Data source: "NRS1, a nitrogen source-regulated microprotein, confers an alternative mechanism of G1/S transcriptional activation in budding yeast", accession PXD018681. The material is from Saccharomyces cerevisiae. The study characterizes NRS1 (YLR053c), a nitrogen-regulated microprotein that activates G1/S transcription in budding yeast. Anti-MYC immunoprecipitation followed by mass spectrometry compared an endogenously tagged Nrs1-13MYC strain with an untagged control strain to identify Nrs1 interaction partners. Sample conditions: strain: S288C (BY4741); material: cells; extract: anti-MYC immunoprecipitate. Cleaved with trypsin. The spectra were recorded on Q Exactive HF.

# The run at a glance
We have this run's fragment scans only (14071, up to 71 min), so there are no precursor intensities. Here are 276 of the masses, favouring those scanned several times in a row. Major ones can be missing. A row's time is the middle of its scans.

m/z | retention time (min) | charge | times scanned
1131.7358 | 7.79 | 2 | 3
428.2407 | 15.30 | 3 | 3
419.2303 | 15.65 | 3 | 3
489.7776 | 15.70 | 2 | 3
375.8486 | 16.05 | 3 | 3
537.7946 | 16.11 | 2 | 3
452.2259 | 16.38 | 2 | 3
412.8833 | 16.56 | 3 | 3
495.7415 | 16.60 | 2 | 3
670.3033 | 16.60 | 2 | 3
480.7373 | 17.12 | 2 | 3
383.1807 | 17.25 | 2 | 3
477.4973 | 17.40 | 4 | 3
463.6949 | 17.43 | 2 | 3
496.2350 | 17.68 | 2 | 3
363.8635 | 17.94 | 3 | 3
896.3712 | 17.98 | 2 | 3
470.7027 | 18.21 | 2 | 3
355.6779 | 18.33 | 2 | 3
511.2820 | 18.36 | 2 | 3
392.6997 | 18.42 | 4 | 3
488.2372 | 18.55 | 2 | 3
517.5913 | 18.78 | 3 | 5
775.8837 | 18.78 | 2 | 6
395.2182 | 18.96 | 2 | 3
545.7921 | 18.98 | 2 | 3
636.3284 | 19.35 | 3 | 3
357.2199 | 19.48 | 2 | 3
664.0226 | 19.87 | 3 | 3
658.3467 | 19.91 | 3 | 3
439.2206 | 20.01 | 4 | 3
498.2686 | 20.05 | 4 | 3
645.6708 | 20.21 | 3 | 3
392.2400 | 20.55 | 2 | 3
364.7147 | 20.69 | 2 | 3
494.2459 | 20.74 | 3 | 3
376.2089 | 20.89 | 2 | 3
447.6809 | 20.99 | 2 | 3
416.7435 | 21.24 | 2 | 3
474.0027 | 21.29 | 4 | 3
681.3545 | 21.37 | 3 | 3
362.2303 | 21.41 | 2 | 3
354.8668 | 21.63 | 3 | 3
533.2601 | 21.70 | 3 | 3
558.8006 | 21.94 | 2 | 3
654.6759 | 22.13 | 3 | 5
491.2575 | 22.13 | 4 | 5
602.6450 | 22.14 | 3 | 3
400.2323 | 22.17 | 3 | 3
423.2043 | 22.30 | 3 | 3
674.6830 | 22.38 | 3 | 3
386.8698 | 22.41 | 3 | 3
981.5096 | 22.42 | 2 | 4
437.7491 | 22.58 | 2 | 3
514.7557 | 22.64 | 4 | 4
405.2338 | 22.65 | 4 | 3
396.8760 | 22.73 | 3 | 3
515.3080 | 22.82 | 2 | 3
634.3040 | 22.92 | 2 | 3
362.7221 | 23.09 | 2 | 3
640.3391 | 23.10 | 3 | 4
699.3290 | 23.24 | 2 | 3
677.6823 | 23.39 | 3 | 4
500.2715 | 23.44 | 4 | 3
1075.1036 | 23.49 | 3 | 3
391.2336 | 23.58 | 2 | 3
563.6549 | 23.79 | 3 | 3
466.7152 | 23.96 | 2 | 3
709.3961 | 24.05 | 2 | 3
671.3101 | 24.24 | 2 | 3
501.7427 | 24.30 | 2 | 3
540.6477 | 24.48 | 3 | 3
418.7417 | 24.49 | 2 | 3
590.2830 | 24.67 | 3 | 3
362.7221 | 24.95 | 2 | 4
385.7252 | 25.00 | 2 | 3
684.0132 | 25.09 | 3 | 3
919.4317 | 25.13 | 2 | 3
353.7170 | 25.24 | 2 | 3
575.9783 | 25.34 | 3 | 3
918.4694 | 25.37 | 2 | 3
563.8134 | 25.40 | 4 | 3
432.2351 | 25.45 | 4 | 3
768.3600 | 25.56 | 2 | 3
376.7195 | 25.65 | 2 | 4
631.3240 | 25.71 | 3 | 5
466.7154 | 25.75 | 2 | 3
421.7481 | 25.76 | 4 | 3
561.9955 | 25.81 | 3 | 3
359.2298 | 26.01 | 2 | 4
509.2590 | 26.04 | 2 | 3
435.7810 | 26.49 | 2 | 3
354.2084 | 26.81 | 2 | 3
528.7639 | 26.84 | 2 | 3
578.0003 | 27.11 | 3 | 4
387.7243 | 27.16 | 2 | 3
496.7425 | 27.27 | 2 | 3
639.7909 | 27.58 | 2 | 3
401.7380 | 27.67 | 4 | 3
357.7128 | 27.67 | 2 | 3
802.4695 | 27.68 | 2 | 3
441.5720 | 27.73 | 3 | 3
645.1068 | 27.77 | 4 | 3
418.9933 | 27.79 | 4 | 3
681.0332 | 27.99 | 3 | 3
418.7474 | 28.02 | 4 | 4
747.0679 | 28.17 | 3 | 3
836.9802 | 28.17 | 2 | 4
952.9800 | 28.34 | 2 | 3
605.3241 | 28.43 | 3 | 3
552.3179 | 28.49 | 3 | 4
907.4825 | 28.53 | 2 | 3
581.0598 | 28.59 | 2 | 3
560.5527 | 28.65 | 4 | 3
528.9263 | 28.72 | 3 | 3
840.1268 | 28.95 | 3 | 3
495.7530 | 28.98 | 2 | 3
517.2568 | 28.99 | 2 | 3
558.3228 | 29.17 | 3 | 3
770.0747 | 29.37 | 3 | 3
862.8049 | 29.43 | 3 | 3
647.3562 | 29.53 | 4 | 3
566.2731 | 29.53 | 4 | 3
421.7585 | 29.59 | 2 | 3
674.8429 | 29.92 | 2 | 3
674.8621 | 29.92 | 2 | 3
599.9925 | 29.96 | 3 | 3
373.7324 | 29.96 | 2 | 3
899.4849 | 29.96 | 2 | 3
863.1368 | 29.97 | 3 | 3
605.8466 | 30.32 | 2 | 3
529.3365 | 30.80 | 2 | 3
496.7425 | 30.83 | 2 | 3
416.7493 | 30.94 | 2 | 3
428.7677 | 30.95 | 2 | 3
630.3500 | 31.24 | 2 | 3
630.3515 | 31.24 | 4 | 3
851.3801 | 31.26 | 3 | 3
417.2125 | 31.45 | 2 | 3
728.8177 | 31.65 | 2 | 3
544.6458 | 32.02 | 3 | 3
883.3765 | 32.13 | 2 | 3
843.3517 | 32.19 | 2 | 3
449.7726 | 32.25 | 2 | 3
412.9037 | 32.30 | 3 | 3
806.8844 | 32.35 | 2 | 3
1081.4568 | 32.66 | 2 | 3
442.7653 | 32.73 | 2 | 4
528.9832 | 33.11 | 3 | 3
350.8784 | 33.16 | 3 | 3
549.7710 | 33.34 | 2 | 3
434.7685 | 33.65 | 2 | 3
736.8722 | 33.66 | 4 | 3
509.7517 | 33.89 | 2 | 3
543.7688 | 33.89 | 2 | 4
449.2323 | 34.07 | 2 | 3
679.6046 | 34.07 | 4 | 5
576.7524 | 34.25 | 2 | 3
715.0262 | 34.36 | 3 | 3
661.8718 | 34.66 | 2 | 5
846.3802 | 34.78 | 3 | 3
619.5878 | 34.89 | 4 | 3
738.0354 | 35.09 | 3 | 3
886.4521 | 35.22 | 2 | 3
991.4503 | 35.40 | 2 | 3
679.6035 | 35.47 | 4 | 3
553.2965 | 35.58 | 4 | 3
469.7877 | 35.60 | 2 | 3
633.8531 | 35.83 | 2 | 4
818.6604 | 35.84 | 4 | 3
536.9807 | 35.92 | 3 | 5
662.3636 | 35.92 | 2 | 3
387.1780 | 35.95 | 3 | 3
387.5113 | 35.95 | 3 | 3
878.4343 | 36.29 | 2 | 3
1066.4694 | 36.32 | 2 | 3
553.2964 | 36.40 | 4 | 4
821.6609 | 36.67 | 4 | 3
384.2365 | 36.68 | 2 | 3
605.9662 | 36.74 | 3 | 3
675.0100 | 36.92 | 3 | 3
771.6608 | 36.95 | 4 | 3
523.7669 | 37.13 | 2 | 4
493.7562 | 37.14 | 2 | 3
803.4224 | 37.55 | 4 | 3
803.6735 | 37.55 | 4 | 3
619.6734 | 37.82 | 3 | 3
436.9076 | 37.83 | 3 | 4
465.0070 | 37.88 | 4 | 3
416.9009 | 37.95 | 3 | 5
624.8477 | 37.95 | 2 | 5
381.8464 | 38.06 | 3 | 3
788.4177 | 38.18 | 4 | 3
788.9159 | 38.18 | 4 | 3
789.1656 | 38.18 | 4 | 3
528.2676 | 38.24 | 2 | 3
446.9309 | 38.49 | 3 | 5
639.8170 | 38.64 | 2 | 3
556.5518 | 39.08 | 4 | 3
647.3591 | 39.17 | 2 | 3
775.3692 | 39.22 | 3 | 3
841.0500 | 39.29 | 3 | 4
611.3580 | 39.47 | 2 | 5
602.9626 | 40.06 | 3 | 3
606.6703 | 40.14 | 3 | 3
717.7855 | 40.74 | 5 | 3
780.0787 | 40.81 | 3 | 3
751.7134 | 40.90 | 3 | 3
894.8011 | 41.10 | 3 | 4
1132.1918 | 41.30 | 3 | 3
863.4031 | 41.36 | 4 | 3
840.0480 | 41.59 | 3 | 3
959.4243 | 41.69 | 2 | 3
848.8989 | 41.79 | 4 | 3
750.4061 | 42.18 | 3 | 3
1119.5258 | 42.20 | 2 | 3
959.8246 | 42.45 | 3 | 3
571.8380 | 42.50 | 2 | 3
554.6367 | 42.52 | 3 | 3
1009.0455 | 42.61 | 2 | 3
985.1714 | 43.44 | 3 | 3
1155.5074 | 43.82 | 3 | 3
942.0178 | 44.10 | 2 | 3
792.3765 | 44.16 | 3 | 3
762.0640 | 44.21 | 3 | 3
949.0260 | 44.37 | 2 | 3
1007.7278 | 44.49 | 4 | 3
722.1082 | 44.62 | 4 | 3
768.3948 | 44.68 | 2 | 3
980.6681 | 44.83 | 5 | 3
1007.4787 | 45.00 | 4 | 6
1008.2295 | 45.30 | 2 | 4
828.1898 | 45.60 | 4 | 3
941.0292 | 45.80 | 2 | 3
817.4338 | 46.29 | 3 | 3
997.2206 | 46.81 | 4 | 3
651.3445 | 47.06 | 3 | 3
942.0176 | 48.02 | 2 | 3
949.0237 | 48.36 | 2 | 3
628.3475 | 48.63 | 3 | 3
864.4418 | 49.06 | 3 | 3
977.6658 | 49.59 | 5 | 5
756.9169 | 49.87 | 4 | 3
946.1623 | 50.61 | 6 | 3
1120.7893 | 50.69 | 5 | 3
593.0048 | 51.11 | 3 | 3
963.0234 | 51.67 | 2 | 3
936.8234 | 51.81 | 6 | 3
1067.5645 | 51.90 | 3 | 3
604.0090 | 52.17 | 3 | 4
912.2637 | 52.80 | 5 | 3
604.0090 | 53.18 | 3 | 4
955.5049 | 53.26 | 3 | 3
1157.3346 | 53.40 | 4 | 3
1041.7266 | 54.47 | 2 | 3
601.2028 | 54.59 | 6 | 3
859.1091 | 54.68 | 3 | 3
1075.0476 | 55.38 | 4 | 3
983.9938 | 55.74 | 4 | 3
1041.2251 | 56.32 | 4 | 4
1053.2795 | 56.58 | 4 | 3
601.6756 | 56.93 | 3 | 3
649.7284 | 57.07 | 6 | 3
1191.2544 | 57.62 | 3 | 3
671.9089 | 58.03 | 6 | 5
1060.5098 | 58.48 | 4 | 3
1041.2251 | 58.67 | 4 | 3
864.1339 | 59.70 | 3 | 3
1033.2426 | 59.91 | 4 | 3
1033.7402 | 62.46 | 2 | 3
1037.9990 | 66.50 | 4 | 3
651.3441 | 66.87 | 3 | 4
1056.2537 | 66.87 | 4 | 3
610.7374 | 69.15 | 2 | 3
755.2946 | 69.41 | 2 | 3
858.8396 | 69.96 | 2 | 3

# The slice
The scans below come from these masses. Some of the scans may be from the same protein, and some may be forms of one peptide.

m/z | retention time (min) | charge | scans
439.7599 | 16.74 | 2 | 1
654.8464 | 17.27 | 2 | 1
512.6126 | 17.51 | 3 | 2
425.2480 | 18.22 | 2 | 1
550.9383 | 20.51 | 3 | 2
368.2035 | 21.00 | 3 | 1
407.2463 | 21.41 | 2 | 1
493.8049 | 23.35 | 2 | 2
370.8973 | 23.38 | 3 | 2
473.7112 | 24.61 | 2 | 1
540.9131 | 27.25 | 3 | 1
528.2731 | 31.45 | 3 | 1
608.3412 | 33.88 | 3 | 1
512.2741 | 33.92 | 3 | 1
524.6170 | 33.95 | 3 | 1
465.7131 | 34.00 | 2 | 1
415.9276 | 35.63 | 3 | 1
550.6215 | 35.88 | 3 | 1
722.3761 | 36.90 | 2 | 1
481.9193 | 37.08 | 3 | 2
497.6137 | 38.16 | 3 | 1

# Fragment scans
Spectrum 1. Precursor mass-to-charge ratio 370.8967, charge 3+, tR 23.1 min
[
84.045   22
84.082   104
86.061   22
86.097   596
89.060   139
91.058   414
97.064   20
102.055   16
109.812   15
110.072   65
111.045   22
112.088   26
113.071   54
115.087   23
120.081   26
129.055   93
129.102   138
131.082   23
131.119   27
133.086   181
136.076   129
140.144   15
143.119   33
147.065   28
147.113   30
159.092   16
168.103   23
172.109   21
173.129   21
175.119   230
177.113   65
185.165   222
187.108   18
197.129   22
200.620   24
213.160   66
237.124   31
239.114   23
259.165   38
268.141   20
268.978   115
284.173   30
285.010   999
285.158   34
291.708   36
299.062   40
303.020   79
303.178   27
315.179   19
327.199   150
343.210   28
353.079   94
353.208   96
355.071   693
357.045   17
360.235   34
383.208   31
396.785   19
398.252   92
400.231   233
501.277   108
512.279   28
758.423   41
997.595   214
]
Fragment matches: y1 +R 175.119; y2 +Q 303.178; y3 +P 400.231; y3++ 200.620; y4 +T 501.277; y8 997.595; b3 +IQR 398.252; y3-NH3 383.208; imm(Q-NH3) 84.045; imm(L/I) 86.097; imm(R-NH3) 112.088
Possible identities:
- IQRLVTPQR (confidence 0.99)
Source protein: Small ribosomal subunit protein eS6A (RPS6A, P0CX37)

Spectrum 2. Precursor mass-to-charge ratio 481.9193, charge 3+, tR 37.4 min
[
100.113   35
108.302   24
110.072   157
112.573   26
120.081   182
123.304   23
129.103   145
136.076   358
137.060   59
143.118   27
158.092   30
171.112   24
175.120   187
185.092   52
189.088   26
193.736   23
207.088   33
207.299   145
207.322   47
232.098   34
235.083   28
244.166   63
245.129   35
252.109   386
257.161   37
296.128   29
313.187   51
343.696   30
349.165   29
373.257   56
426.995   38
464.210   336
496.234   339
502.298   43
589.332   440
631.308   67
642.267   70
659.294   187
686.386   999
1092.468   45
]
Fragment matches: y1 +R 175.120; y3 +VV 373.257; y4 +E 502.298; y5 +S 589.332; y6 +P 686.386; y6++ 343.696; b2 +HN 252.109; b3 +P 349.165; b4 +F 496.234; b5 +Y 659.294; y1-NH3 158.092; y2-NH3 257.161; b2-NH3 235.083; b5-NH3 642.267; internal PS 185.092; internal PF 245.129; imm(H) 110.072; imm(F) 120.081; imm(Y) 136.076
Possible identities:
- HNPFYVPSEVVR (confidence 0.99)
Source protein: Putative uncharacterized protein YLR053C (YLR053C, Q12026)

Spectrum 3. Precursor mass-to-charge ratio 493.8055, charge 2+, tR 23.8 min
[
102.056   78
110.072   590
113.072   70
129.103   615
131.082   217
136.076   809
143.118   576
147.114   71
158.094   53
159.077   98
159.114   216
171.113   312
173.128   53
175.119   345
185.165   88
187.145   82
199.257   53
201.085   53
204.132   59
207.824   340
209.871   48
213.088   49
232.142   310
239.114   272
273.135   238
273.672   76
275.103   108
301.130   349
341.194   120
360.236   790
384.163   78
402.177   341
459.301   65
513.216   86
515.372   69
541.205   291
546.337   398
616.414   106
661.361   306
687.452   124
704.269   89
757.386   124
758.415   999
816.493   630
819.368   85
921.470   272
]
Fragment matches: y1 +R 175.119; y4 +KLV 515.372; y5 +T 616.414; y6 +A 687.452; y7 +E 816.493; b2 +AV 171.113; y1-NH3 158.094; a2 143.118; imm(E) 102.056
Possible identities:
- AVEATKLVR (confidence 0.90)
Source protein: 2-isopropylmalate synthase (LEU4, P06208) (or a close relative)

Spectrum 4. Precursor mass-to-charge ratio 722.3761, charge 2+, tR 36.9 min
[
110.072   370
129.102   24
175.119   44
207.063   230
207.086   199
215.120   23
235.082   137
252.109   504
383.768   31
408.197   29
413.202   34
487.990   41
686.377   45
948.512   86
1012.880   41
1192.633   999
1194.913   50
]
Same neutral mass as scan 2, at another charge and at about the same time. Shared peaks include scan 2's b2, y1 and y6.
Fragment matches: y1 +R 175.119; y6 686.377; y8 +YV 948.512; y10 +PF 1192.633; b2 +HN 252.109; b2-NH3 235.082; internal VPSE 413.202; imm(H) 110.072
Possible identities:
- HNPFYVPSEVVR (confidence 0.90)
Source protein: Putative uncharacterized protein YLR053C (YLR053C, Q12026)

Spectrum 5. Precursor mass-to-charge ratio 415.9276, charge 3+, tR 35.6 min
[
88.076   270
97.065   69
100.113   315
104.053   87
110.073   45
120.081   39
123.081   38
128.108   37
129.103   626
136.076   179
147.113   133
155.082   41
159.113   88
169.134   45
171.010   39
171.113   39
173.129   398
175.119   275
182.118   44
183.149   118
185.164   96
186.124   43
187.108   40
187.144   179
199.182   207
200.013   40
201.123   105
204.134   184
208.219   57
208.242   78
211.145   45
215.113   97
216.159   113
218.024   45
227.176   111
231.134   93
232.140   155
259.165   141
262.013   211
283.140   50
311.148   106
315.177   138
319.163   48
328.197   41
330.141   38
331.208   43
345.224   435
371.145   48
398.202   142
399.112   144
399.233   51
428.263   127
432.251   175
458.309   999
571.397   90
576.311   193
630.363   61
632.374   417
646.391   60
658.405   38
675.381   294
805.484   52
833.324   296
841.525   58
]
Fragment matches: y1 +R 175.119; y2 +G 232.140; y3 +L 345.224; y4 +I 458.309; y5 +I 571.397; y8 +GNV 841.525; b5 576.311; b6 +V 675.381; y2-NH3 215.113; y3-NH3 328.197; internal KGNV 399.233; imm(Y) 136.076
Possible identities:
- LYKGNVIILGR (confidence 0.99)
Source protein: Argininosuccinate synthase (ARG1, P22768)

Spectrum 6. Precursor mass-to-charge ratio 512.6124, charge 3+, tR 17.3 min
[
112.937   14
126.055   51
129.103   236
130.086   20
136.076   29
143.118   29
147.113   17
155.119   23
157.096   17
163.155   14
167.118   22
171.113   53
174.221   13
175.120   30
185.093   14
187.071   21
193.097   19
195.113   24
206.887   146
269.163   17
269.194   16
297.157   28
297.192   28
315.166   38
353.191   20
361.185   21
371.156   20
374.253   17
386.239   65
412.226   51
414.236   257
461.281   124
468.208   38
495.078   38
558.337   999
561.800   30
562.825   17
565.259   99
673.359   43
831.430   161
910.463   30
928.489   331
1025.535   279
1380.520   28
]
Fragment matches: y1 +R 175.120; y3 +KA 374.253; y4 +S 461.281; y5 +P 558.337; y6 +D 673.359; y8 +SA 831.430; y9 +P 928.489; y10 +P 1025.535; y11++ +P 561.800; b3 +KAD 315.166; b4 +V 414.236; y9-H2O 910.463; b3-H2O 297.157; a4 386.239; internal PS-CO 157.096; internal PP-CO 167.118; internal PS 185.093; internal AD 187.071; internal PP 195.113; internal PSAD 371.156; internal PPSAD 468.208; internal PPPSAD 565.259
Possible identities:
- KADVPPPSADPSKAR (confidence 0.99)
Source protein: Suppressor protein STM1 (STM1, P39015)

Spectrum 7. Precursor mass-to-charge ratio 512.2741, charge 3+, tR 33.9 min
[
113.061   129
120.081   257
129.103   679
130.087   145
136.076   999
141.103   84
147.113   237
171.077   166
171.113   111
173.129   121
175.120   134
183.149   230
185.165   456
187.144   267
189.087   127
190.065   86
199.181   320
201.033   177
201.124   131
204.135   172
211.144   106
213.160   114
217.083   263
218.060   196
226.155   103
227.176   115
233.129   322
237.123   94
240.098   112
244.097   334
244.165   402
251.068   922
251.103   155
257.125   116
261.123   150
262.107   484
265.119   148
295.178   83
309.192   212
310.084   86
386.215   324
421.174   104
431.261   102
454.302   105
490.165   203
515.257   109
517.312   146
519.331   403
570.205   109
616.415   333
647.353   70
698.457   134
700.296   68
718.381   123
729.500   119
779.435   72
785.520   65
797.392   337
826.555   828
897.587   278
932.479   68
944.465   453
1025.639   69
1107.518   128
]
Fragment matches: y1 +K 147.113; y5 616.415; y6 +L 729.500; y7 +P 826.555; y8 +A 897.587; y9 +Q 1025.639; b2 +GC(cam) 218.060; y1-H2O 129.103; y1-NH3 130.087; a2 190.065; internal YEQ 421.174; imm(Y) 136.076
Possible identities:
- GC(cam)YEQAPLTVLRK (confidence 0.99)
Source protein: Argininosuccinate synthase (ARG1, P22768)

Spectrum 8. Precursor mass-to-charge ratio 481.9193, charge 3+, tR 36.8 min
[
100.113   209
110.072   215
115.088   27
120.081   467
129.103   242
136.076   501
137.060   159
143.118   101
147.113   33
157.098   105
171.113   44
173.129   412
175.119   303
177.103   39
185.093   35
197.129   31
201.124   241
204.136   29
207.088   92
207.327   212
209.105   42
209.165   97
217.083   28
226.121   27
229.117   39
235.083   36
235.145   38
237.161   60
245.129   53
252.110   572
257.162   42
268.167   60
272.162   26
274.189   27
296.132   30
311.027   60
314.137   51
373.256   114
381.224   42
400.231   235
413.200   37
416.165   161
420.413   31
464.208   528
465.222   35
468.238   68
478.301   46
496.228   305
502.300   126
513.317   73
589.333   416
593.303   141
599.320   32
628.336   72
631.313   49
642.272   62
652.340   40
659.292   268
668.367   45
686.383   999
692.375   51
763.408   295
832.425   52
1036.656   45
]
The same precursor as scan 2. Shared peaks include that scan's b2, b4, b5, y1, y3, y4, y5 and y6.
Fragment matches: y1 +R 175.119; y2 +V 274.189; y3 +V 373.256; y4 +E 502.300; y5 +S 589.333; y6 +P 686.383; b2 +HN 252.110; b4 +PF 496.228; b5 +Y 659.292; y2-NH3 257.162; y6-H2O 668.367; b2-NH3 235.083; b5-NH3 642.272; a4 468.238; internal PS-CO 157.098; internal PS 185.093; internal VP 197.129; internal EV-CO 201.124; internal SE 217.083; internal EV 229.117; internal PF 245.129; internal PSE 314.137; internal VPSE 413.200; imm(H) 110.072; imm(F) 120.081; imm(Y) 136.076
Possible identities:
- HNPFYVPSEVVR (confidence 0.99)
Source protein: Putative uncharacterized protein YLR053C (YLR053C, Q12026)

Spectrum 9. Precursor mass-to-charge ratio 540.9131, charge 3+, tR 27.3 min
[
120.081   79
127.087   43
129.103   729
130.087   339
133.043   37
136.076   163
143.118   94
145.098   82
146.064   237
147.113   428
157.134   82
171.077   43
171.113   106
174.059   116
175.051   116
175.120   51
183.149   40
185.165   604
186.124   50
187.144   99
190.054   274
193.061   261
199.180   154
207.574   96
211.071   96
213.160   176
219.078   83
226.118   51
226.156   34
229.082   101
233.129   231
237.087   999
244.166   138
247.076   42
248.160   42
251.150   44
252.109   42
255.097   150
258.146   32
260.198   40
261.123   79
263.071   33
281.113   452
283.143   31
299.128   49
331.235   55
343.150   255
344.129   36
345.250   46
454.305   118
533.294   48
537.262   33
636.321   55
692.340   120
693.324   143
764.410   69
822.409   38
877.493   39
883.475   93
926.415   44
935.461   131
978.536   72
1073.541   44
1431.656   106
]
Fragment matches: y1 +K 147.113; y2 +I 260.198; y3 +A 331.235; y5 +SD 533.294; y6 +C(cam) 693.324; y8 +NK 935.461; b1 +(ac)-M(ox) 190.054; y1-H2O 129.103; y1-NH3 130.087; y5-H2O++ 258.146; imm(C(cam)) 133.043
Possible identities:
- (ac)-M(ox)DMLHNKC(cam)SDAIK (confidence 0.50)
- (ac)-MDM(ox)LHNKC(cam)SDAIK (confidence 0.45)
Source protein: Putative uncharacterized protein YLR053C (YLR053C, Q12026)

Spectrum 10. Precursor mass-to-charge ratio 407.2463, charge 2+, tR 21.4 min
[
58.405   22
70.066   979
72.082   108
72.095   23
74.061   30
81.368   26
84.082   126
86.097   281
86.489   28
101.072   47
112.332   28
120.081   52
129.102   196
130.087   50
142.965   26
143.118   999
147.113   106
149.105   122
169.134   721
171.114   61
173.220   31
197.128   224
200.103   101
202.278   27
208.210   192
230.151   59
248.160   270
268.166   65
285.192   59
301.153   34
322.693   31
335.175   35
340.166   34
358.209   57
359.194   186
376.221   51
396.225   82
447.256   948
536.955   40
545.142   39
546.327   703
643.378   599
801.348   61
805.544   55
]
Fragment matches: y1 +K 147.113; y2 +T 248.160; y3 +Q 376.221; y4 +A 447.256; y5 +V 546.327; y6 +P 643.378; b2 +GI 171.114; b3 +P 268.166; y1-H2O 129.102; y1-NH3 130.087; y2-H2O 230.151; y3-H2O 358.209; y3-NH3 359.194; a2 143.118; internal PV-CO 169.134; internal PV 197.128; internal AQ 200.103; internal AQT 301.153; internal PVAQ 396.225; imm(P) 70.066; imm(V) 72.082; imm(T) 74.061; imm(K-NH3) 84.082; imm(L/I) 86.097; imm(Q) 101.072
Possible identities:
- GIPVAQTK (confidence 0.99)
Source protein: Argininosuccinate synthase (ARG1, P22768)

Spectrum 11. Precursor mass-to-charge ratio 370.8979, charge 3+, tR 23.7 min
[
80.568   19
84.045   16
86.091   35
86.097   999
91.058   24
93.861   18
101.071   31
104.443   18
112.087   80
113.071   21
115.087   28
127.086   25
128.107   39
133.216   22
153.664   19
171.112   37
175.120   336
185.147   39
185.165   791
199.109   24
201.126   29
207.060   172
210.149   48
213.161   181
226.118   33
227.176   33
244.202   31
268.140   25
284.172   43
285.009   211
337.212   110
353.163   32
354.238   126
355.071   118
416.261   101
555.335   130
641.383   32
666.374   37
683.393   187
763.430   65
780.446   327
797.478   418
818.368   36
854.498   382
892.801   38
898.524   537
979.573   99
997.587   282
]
Fragment matches: y1 +R 175.120; y3 +LQ 416.261; y6 +PQR 797.478; y7 +T 898.524; y8 +V 997.587; b2 +LV 213.161; y4-NH3 555.335; y5-NH3 683.393; y6-NH3 780.446; a2 185.165; internal TP-CO 171.112; internal TP 199.109; internal VT 201.126; internal PQ 226.118; imm(Q-NH3) 84.045; imm(L/I) 86.097; imm(Q) 101.071; imm(R-NH3) 112.087
Possible identities:
- LVTPQRLQR (confidence 0.98)
Source protein: Small ribosomal subunit protein eS6A (RPS6A, P0CX37)

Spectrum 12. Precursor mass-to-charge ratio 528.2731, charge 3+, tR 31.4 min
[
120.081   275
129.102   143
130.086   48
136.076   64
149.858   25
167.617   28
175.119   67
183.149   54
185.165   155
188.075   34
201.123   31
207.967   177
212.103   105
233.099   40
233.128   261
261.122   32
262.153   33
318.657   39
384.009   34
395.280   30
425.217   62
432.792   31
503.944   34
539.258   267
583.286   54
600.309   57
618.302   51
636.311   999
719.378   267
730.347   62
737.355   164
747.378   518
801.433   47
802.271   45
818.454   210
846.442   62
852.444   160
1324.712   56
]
Fragment matches: y1 +R 175.119; y2 +S 262.153; y3 +Y 425.217; y4 +N 539.258; y5 +P 636.311; y5++ 318.657; y6 +T 737.355; b5 600.309; b6 +F 747.378; b7 +V 846.442; y4-H2O++ 261.122; y5-H2O 618.302; b5-NH3 583.286; b6-NH3 730.347; a6 719.378; a7 818.454; internal VT 201.123; internal PN 212.103; imm(F) 120.081; imm(Y) 136.076
Possible identities:
- QLRDSFVTPNYSR (confidence 0.99)
Source protein: Argininosuccinate synthase (ARG1, P22768)

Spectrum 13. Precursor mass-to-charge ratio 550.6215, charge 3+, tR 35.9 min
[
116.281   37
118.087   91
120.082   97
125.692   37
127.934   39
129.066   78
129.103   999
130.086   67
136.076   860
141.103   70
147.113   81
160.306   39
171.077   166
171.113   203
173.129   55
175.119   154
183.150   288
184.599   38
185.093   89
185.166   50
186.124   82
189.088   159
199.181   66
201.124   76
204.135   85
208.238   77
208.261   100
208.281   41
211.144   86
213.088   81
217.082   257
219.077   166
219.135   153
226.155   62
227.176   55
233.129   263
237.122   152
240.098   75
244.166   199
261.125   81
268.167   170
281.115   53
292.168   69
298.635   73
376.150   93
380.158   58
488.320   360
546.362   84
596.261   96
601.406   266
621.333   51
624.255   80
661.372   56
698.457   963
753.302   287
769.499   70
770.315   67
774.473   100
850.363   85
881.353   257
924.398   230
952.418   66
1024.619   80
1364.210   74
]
Fragment matches: y1 +R 175.119; y4 +TVL 488.320; y5 +L 601.406; y6 +P 698.457; y7 +A 769.499; b5 624.255; b6 +E 753.302; b7 +Q 881.353; a5 596.261; imm(Y) 136.076
Possible identities:
- SRGC(cam)YEQAPLTVLR (confidence 0.99)
Source protein: Argininosuccinate synthase (ARG1, P22768)

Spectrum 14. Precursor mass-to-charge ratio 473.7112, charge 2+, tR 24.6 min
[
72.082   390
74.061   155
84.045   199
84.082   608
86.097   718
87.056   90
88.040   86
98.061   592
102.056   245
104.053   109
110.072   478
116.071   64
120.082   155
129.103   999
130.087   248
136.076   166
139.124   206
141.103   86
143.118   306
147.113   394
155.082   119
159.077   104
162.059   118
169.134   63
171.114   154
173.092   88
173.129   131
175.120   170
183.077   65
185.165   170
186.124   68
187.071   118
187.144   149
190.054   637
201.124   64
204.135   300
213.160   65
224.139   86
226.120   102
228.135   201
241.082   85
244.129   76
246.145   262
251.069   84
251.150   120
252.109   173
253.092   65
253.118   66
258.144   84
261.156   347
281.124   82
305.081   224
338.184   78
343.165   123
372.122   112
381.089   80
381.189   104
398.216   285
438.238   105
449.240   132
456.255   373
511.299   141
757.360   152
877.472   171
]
Fragment matches: y1 +K 147.113; y2 +N 261.156; y3 +H 398.216; y4 +L 511.299; y6 +DM 757.360; b1 +(ac)-M(ox) 190.054; b2 +D 305.081; y1-H2O 129.103; y1-NH3 130.087; y2-NH3 244.129; y3-NH3 381.189; b2-CH4SO 241.082; b3-CH4SO 372.122; a1 162.059; imm(K-NH3) 84.082; imm(L/I) 86.097; imm(N) 87.056; imm(D) 88.040; imm(M) 104.053; imm(H) 110.072
Possible identities:
- (ac)-M(ox)DMLHNK (confidence 0.99)
Source protein: Putative uncharacterized protein YLR053C (YLR053C, Q12026)

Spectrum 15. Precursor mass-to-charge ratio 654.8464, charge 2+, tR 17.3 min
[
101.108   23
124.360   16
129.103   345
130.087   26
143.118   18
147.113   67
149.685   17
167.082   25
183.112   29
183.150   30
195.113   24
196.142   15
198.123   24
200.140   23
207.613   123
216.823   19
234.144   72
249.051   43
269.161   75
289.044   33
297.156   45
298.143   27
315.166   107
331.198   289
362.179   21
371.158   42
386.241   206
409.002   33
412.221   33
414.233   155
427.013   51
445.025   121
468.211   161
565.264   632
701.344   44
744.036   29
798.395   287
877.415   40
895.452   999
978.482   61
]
Against scan 6, this peptide measures about 227.14 Da lighter. The peaks in common include scan 6's b3 and b4. Shifted by that mass: that scan's y3 to 147.113 (y1 here), y4 to 234.144 (y2 here), y5 to 331.198 (y3 here), y9 to 701.344 (y7 here), y10 to 798.395 (y8 here).
Fragment matches: y1 +K 147.113; y2 +S 234.144; y3 +P 331.198; y7 701.344; y8 +P 798.395; y9 +P 895.452; b2 +KA 200.140; b3 +D 315.166; b4 +V 414.233; b10 978.482; y1-H2O 129.103; y1-NH3 130.087; b2-NH3 183.112; b3-H2O 297.156; b3-NH3 298.143; a1 101.108; a4 386.241; internal PP 195.113; internal PSAD 371.158; internal PPSAD 468.211; internal PPPSAD 565.264
Possible identities:
- KADVPPPSADPSK (confidence 0.99)
Source protein: Suppressor protein STM1 (STM1, P39015)

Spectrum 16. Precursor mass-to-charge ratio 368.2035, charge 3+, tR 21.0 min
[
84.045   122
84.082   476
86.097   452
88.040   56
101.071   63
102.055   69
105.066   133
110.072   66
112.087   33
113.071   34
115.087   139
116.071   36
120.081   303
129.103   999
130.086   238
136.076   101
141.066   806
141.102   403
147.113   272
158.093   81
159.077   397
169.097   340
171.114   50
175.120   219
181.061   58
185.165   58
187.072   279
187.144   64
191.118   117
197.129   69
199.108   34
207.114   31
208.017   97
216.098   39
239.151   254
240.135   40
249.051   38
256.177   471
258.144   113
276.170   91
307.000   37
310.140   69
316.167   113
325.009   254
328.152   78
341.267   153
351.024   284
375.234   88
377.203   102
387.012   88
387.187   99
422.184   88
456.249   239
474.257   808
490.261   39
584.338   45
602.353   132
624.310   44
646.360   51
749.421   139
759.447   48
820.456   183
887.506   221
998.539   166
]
Fragment matches: y1 +R 175.120; y3 +LS 375.234; y4 +D 490.261; y5 +R 646.360; y6 +I 759.447; y7 +Q 887.506; b2 +SQ 216.098; y1-NH3 158.093; y8-NH3 998.539; a3 316.167; imm(Q-NH3) 84.045; imm(L/I) 86.097; imm(D) 88.040; imm(Q) 101.071; imm(R-NH3) 112.087
Possible identities:
- SQQIRDLSR (confidence 0.90)
Source protein: ATP-dependent RNA helicase DBP2 (DBP2, P24783)

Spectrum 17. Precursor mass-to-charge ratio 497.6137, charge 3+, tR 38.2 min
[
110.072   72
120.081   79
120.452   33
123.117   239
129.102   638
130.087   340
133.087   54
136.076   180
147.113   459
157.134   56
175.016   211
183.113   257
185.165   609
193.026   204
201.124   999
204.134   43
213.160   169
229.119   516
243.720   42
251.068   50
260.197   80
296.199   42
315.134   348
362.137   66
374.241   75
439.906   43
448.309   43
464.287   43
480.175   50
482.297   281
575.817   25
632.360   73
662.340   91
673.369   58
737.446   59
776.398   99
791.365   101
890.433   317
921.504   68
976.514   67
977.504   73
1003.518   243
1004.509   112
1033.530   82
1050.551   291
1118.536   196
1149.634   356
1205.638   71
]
Fragment matches: y1 +K 147.113; y2 +L 260.197; y3 +N 374.241; y8 1050.551; y9 +V 1149.634; b2 +ID 229.119; b8 1004.509; y1-H2O 129.102; y1-NH3 130.087; y8-NH3 1033.530; a2 201.124; a8 976.514; internal IV-CO 185.165; internal IV 213.160; imm(Y) 136.076
Possible identities:
- IDIVEDRYINLK (confidence 0.99)
Source protein: Argininosuccinate synthase (ARG1, P22768)

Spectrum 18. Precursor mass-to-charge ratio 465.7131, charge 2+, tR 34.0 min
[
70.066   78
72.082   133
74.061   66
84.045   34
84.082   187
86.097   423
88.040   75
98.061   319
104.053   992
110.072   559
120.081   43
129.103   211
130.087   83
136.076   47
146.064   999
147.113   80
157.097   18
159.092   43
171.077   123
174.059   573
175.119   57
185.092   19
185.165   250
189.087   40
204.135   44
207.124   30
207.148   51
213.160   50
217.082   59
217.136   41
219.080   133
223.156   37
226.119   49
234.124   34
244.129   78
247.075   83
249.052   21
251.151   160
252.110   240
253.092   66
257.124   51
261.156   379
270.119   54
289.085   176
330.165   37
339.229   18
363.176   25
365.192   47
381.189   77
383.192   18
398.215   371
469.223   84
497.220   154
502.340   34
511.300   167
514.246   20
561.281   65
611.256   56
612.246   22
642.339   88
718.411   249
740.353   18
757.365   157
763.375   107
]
Relative to scan 14, the neutral mass is about 16.00 Da lighter. Shared peaks include that scan's y1, y2, y3, y4 and y6. Moved by the same mass: that scan's b1 to 174.059, b2 to 289.085.
Fragment matches: y1 +K 147.113; y2 +N 261.156; y3 +H 398.215; y4 +L 511.300; y5 +M 642.339; y6 +D 757.365; b1 +(ac)-M 174.059; b2 +D 289.085; y1-H2O 129.103; y1-NH3 130.087; y2-NH3 244.129; y3-NH3 381.189; a1 146.064; internal DM-CO 219.080; internal LH-CO 223.156; internal DM 247.075; internal LH 251.151; internal HN 252.110; internal LHN 365.192; internal DMLH 497.220; imm(K-NH3) 84.082; imm(L/I) 86.097; imm(D) 88.040; imm(M) 104.053; imm(H) 110.072
Possible identities:
- (ac)-MDMLHNK (confidence 0.99)
Source protein: Putative uncharacterized protein YLR053C (YLR053C, Q12026)

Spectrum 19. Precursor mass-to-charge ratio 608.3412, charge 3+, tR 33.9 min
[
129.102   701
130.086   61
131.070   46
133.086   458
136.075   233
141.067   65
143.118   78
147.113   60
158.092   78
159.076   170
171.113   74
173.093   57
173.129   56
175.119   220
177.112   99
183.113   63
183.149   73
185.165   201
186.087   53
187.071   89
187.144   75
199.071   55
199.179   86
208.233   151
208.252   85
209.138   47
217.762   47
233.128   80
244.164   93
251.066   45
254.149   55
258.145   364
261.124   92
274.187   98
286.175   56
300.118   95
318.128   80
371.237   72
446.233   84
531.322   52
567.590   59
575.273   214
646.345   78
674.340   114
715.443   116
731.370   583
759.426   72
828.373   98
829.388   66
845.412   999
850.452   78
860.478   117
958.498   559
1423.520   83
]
Fragment matches: y1 +R 175.119; y2 +V 274.187; y4 +KE 531.322; y5 +D 646.345; y6 +L 759.426; y7 +T 860.478; b8 850.452; y1-NH3 158.092; b2-NH3 183.113
Possible identities:
- KAHVDLEGLTLDKEVR (confidence 0.90)
Source protein: Argininosuccinate synthase (ARG1, P22768)

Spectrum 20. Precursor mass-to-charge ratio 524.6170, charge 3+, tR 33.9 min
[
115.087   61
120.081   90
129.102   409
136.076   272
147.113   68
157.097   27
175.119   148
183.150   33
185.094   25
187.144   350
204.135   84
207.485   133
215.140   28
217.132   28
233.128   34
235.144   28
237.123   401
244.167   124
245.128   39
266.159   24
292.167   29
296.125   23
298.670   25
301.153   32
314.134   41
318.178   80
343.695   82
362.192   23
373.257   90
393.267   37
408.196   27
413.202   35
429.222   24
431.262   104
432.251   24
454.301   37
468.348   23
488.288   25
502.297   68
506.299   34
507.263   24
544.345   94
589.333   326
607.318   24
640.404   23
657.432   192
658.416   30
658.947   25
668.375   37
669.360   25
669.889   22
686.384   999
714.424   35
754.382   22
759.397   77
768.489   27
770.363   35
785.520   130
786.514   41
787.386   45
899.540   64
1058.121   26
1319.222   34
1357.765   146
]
Against scan 2, this peptide measures about 128.09 Da heavier. Shared peaks include that scan's y1, y3, y4, y5, y6 and y6++. Moved by the same mass: scan 2's b5 to 787.386 (b6 here).
Fragment matches: y1 +R 175.119; y3 +VV 373.257; y4 +E 502.297; y5 +S 589.333; y6 +P 686.384; y6++ 343.695; b2 +KH 266.159; b6 787.386; y6-H2O 668.375; y6-NH3 669.360; b3-H2O 362.192; b6-NH3 770.363; a6 759.397; internal PSE-H2O 296.125; internal PSE 314.134; internal VPSE 413.202; internal PFYV 507.263; imm(F) 120.081; imm(Y) 136.076
Possible identities:
- KHNPFYVPSEVVR (confidence 0.99)
Source protein: Putative uncharacterized protein YLR053C (YLR053C, Q12026)

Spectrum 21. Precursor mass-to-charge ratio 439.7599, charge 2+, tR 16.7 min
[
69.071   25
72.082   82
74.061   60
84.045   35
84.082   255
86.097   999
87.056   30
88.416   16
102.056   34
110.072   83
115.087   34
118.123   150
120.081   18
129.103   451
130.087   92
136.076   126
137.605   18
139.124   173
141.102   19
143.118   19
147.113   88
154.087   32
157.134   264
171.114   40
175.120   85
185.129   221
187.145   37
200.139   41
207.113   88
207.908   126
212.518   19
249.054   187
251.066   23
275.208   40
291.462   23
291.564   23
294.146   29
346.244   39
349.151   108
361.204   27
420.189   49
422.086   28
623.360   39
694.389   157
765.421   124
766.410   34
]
Fragment matches: y1 +K 147.113; y2 +K 275.208; y3 +A 346.244; y6 +AYN 694.389; y7 +A 765.421; b2 +IA 185.129; y1-H2O 129.103; y1-NH3 130.087; a2 157.134; internal AK 200.139; internal AYN 349.151; internal AAYN 420.189; imm(K-NH3) 84.082; imm(L/I) 86.097; imm(N) 87.056; imm(Y) 136.076
Possible identities:
- IAAYNAKK (confidence 0.99)
Source protein: Elongation factor 1-beta (EFB1, P32471)

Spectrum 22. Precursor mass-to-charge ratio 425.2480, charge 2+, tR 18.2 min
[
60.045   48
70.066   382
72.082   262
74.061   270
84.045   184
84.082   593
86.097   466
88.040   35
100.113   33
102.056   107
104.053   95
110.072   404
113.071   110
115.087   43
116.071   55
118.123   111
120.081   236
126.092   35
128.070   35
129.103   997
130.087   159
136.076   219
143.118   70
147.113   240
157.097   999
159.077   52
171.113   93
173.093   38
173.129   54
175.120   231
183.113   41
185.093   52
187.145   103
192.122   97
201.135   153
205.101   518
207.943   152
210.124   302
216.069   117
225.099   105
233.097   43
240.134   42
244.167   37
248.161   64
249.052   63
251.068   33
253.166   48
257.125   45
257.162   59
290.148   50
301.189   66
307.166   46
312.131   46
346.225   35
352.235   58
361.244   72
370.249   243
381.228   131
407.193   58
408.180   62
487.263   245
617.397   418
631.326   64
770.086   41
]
Fragment matches: y1 +K 147.113; y2 +T 248.161; y3 +I 361.244; y6 +GAK 617.397; b2 +TM 233.097; y1-H2O 129.103; y1-NH3 130.087; a1 74.061; a2 205.101; internal GAK 257.162; imm(K-NH3) 84.082; imm(L/I) 86.097; imm(M) 104.053
Possible identities:
- TMGAKITK (confidence 0.45)
- something else (confidence 0.55)
Source protein: Fructose-bisphosphate aldolase (FBA1, P14540), if the peptide is right

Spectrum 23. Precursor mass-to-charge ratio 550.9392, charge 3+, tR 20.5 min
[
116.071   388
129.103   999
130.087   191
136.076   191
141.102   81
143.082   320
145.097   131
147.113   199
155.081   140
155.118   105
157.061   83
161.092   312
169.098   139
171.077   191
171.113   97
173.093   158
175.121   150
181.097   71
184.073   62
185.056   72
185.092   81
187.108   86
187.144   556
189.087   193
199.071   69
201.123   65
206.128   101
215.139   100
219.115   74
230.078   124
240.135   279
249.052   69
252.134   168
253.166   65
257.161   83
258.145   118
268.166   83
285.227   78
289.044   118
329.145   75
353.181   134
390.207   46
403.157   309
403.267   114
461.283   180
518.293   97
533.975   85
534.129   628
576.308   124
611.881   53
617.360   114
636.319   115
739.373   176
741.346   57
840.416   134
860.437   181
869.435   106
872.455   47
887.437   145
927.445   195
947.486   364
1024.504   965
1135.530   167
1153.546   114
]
Fragment matches: y1 +K 147.113; y3 +KQ 403.267; y4 +D 518.293; y5 +V 617.360; y7 +NE 860.437; y8 +S 947.486; b2 +ST 189.087; y1-H2O 129.103; y1-NH3 130.087; y2-H2O 257.161; y2-NH3 258.145; b2-H2O 171.077; a2 161.092
Possible identities:
- STSNSNLSNEVDKQK (confidence 0.99)
Source protein: Putative uncharacterized protein YLR053C (YLR053C, Q12026)

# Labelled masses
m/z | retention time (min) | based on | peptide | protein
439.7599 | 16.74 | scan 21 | IAAYNAKK | EFB1
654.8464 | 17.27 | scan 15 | KADVPPPSADPSK | STM1
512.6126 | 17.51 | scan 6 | KADVPPPSADPSKAR | STM1
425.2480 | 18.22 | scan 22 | TMGAKITK (only a guess) | FBA1, if the peptide is right
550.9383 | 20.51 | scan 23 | STSNSNLSNEVDKQK | YLR053C
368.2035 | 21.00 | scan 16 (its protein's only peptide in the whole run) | SQQIRDLSR | DBP2 (rests on one peptide)
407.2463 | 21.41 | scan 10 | GIPVAQTK | ARG1
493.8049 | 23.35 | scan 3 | AVEATKLVR | LEU4 (or a close relative)
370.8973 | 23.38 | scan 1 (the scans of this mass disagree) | IQRLVTPQR | RPS6A
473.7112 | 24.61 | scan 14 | (ac)-M(ox)DMLHNK | YLR053C
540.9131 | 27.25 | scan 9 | (ac)-M(ox)DMLHNKC(cam)SDAIK (site uncertain) | YLR053C
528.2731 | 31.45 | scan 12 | QLRDSFVTPNYSR | ARG1
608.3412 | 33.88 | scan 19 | KAHVDLEGLTLDKEVR | ARG1
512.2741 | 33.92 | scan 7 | GC(cam)YEQAPLTVLRK | ARG1
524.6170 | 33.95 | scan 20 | KHNPFYVPSEVVR | YLR053C
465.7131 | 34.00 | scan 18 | (ac)-MDMLHNK | YLR053C
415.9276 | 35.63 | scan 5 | LYKGNVIILGR | ARG1
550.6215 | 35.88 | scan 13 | SRGC(cam)YEQAPLTVLR | ARG1
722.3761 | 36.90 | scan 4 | HNPFYVPSEVVR | YLR053C
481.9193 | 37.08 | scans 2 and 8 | HNPFYVPSEVVR | YLR053C
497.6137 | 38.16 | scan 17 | IDIVEDRYINLK | ARG1

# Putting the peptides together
- Scans 1 and 11: 2 peptides of Small ribosomal subunit protein eS6A (RPS6A, P0CX37). These scans cover residues 175-186 of its 236 residues.
- Scans 2, 4, 8, 9, 14, 18, 20 and 23: 5 peptides of Putative uncharacterized protein YLR053C (YLR053C, Q12026). These scans cover residues 1-28 and 84-96 of its 108 residues.
- Scans 5, 7, 10, 12, 13, 17 and 19: 7 peptides of Argininosuccinate synthase (ARG1, P22768). These scans cover residues 167-174, 269-323 and 357-367 of its 420 residues.
- Scans 6 and 15: 2 peptides of Suppressor protein STM1 (STM1, P39015). These scans cover residues 34-48 of its 273 residues.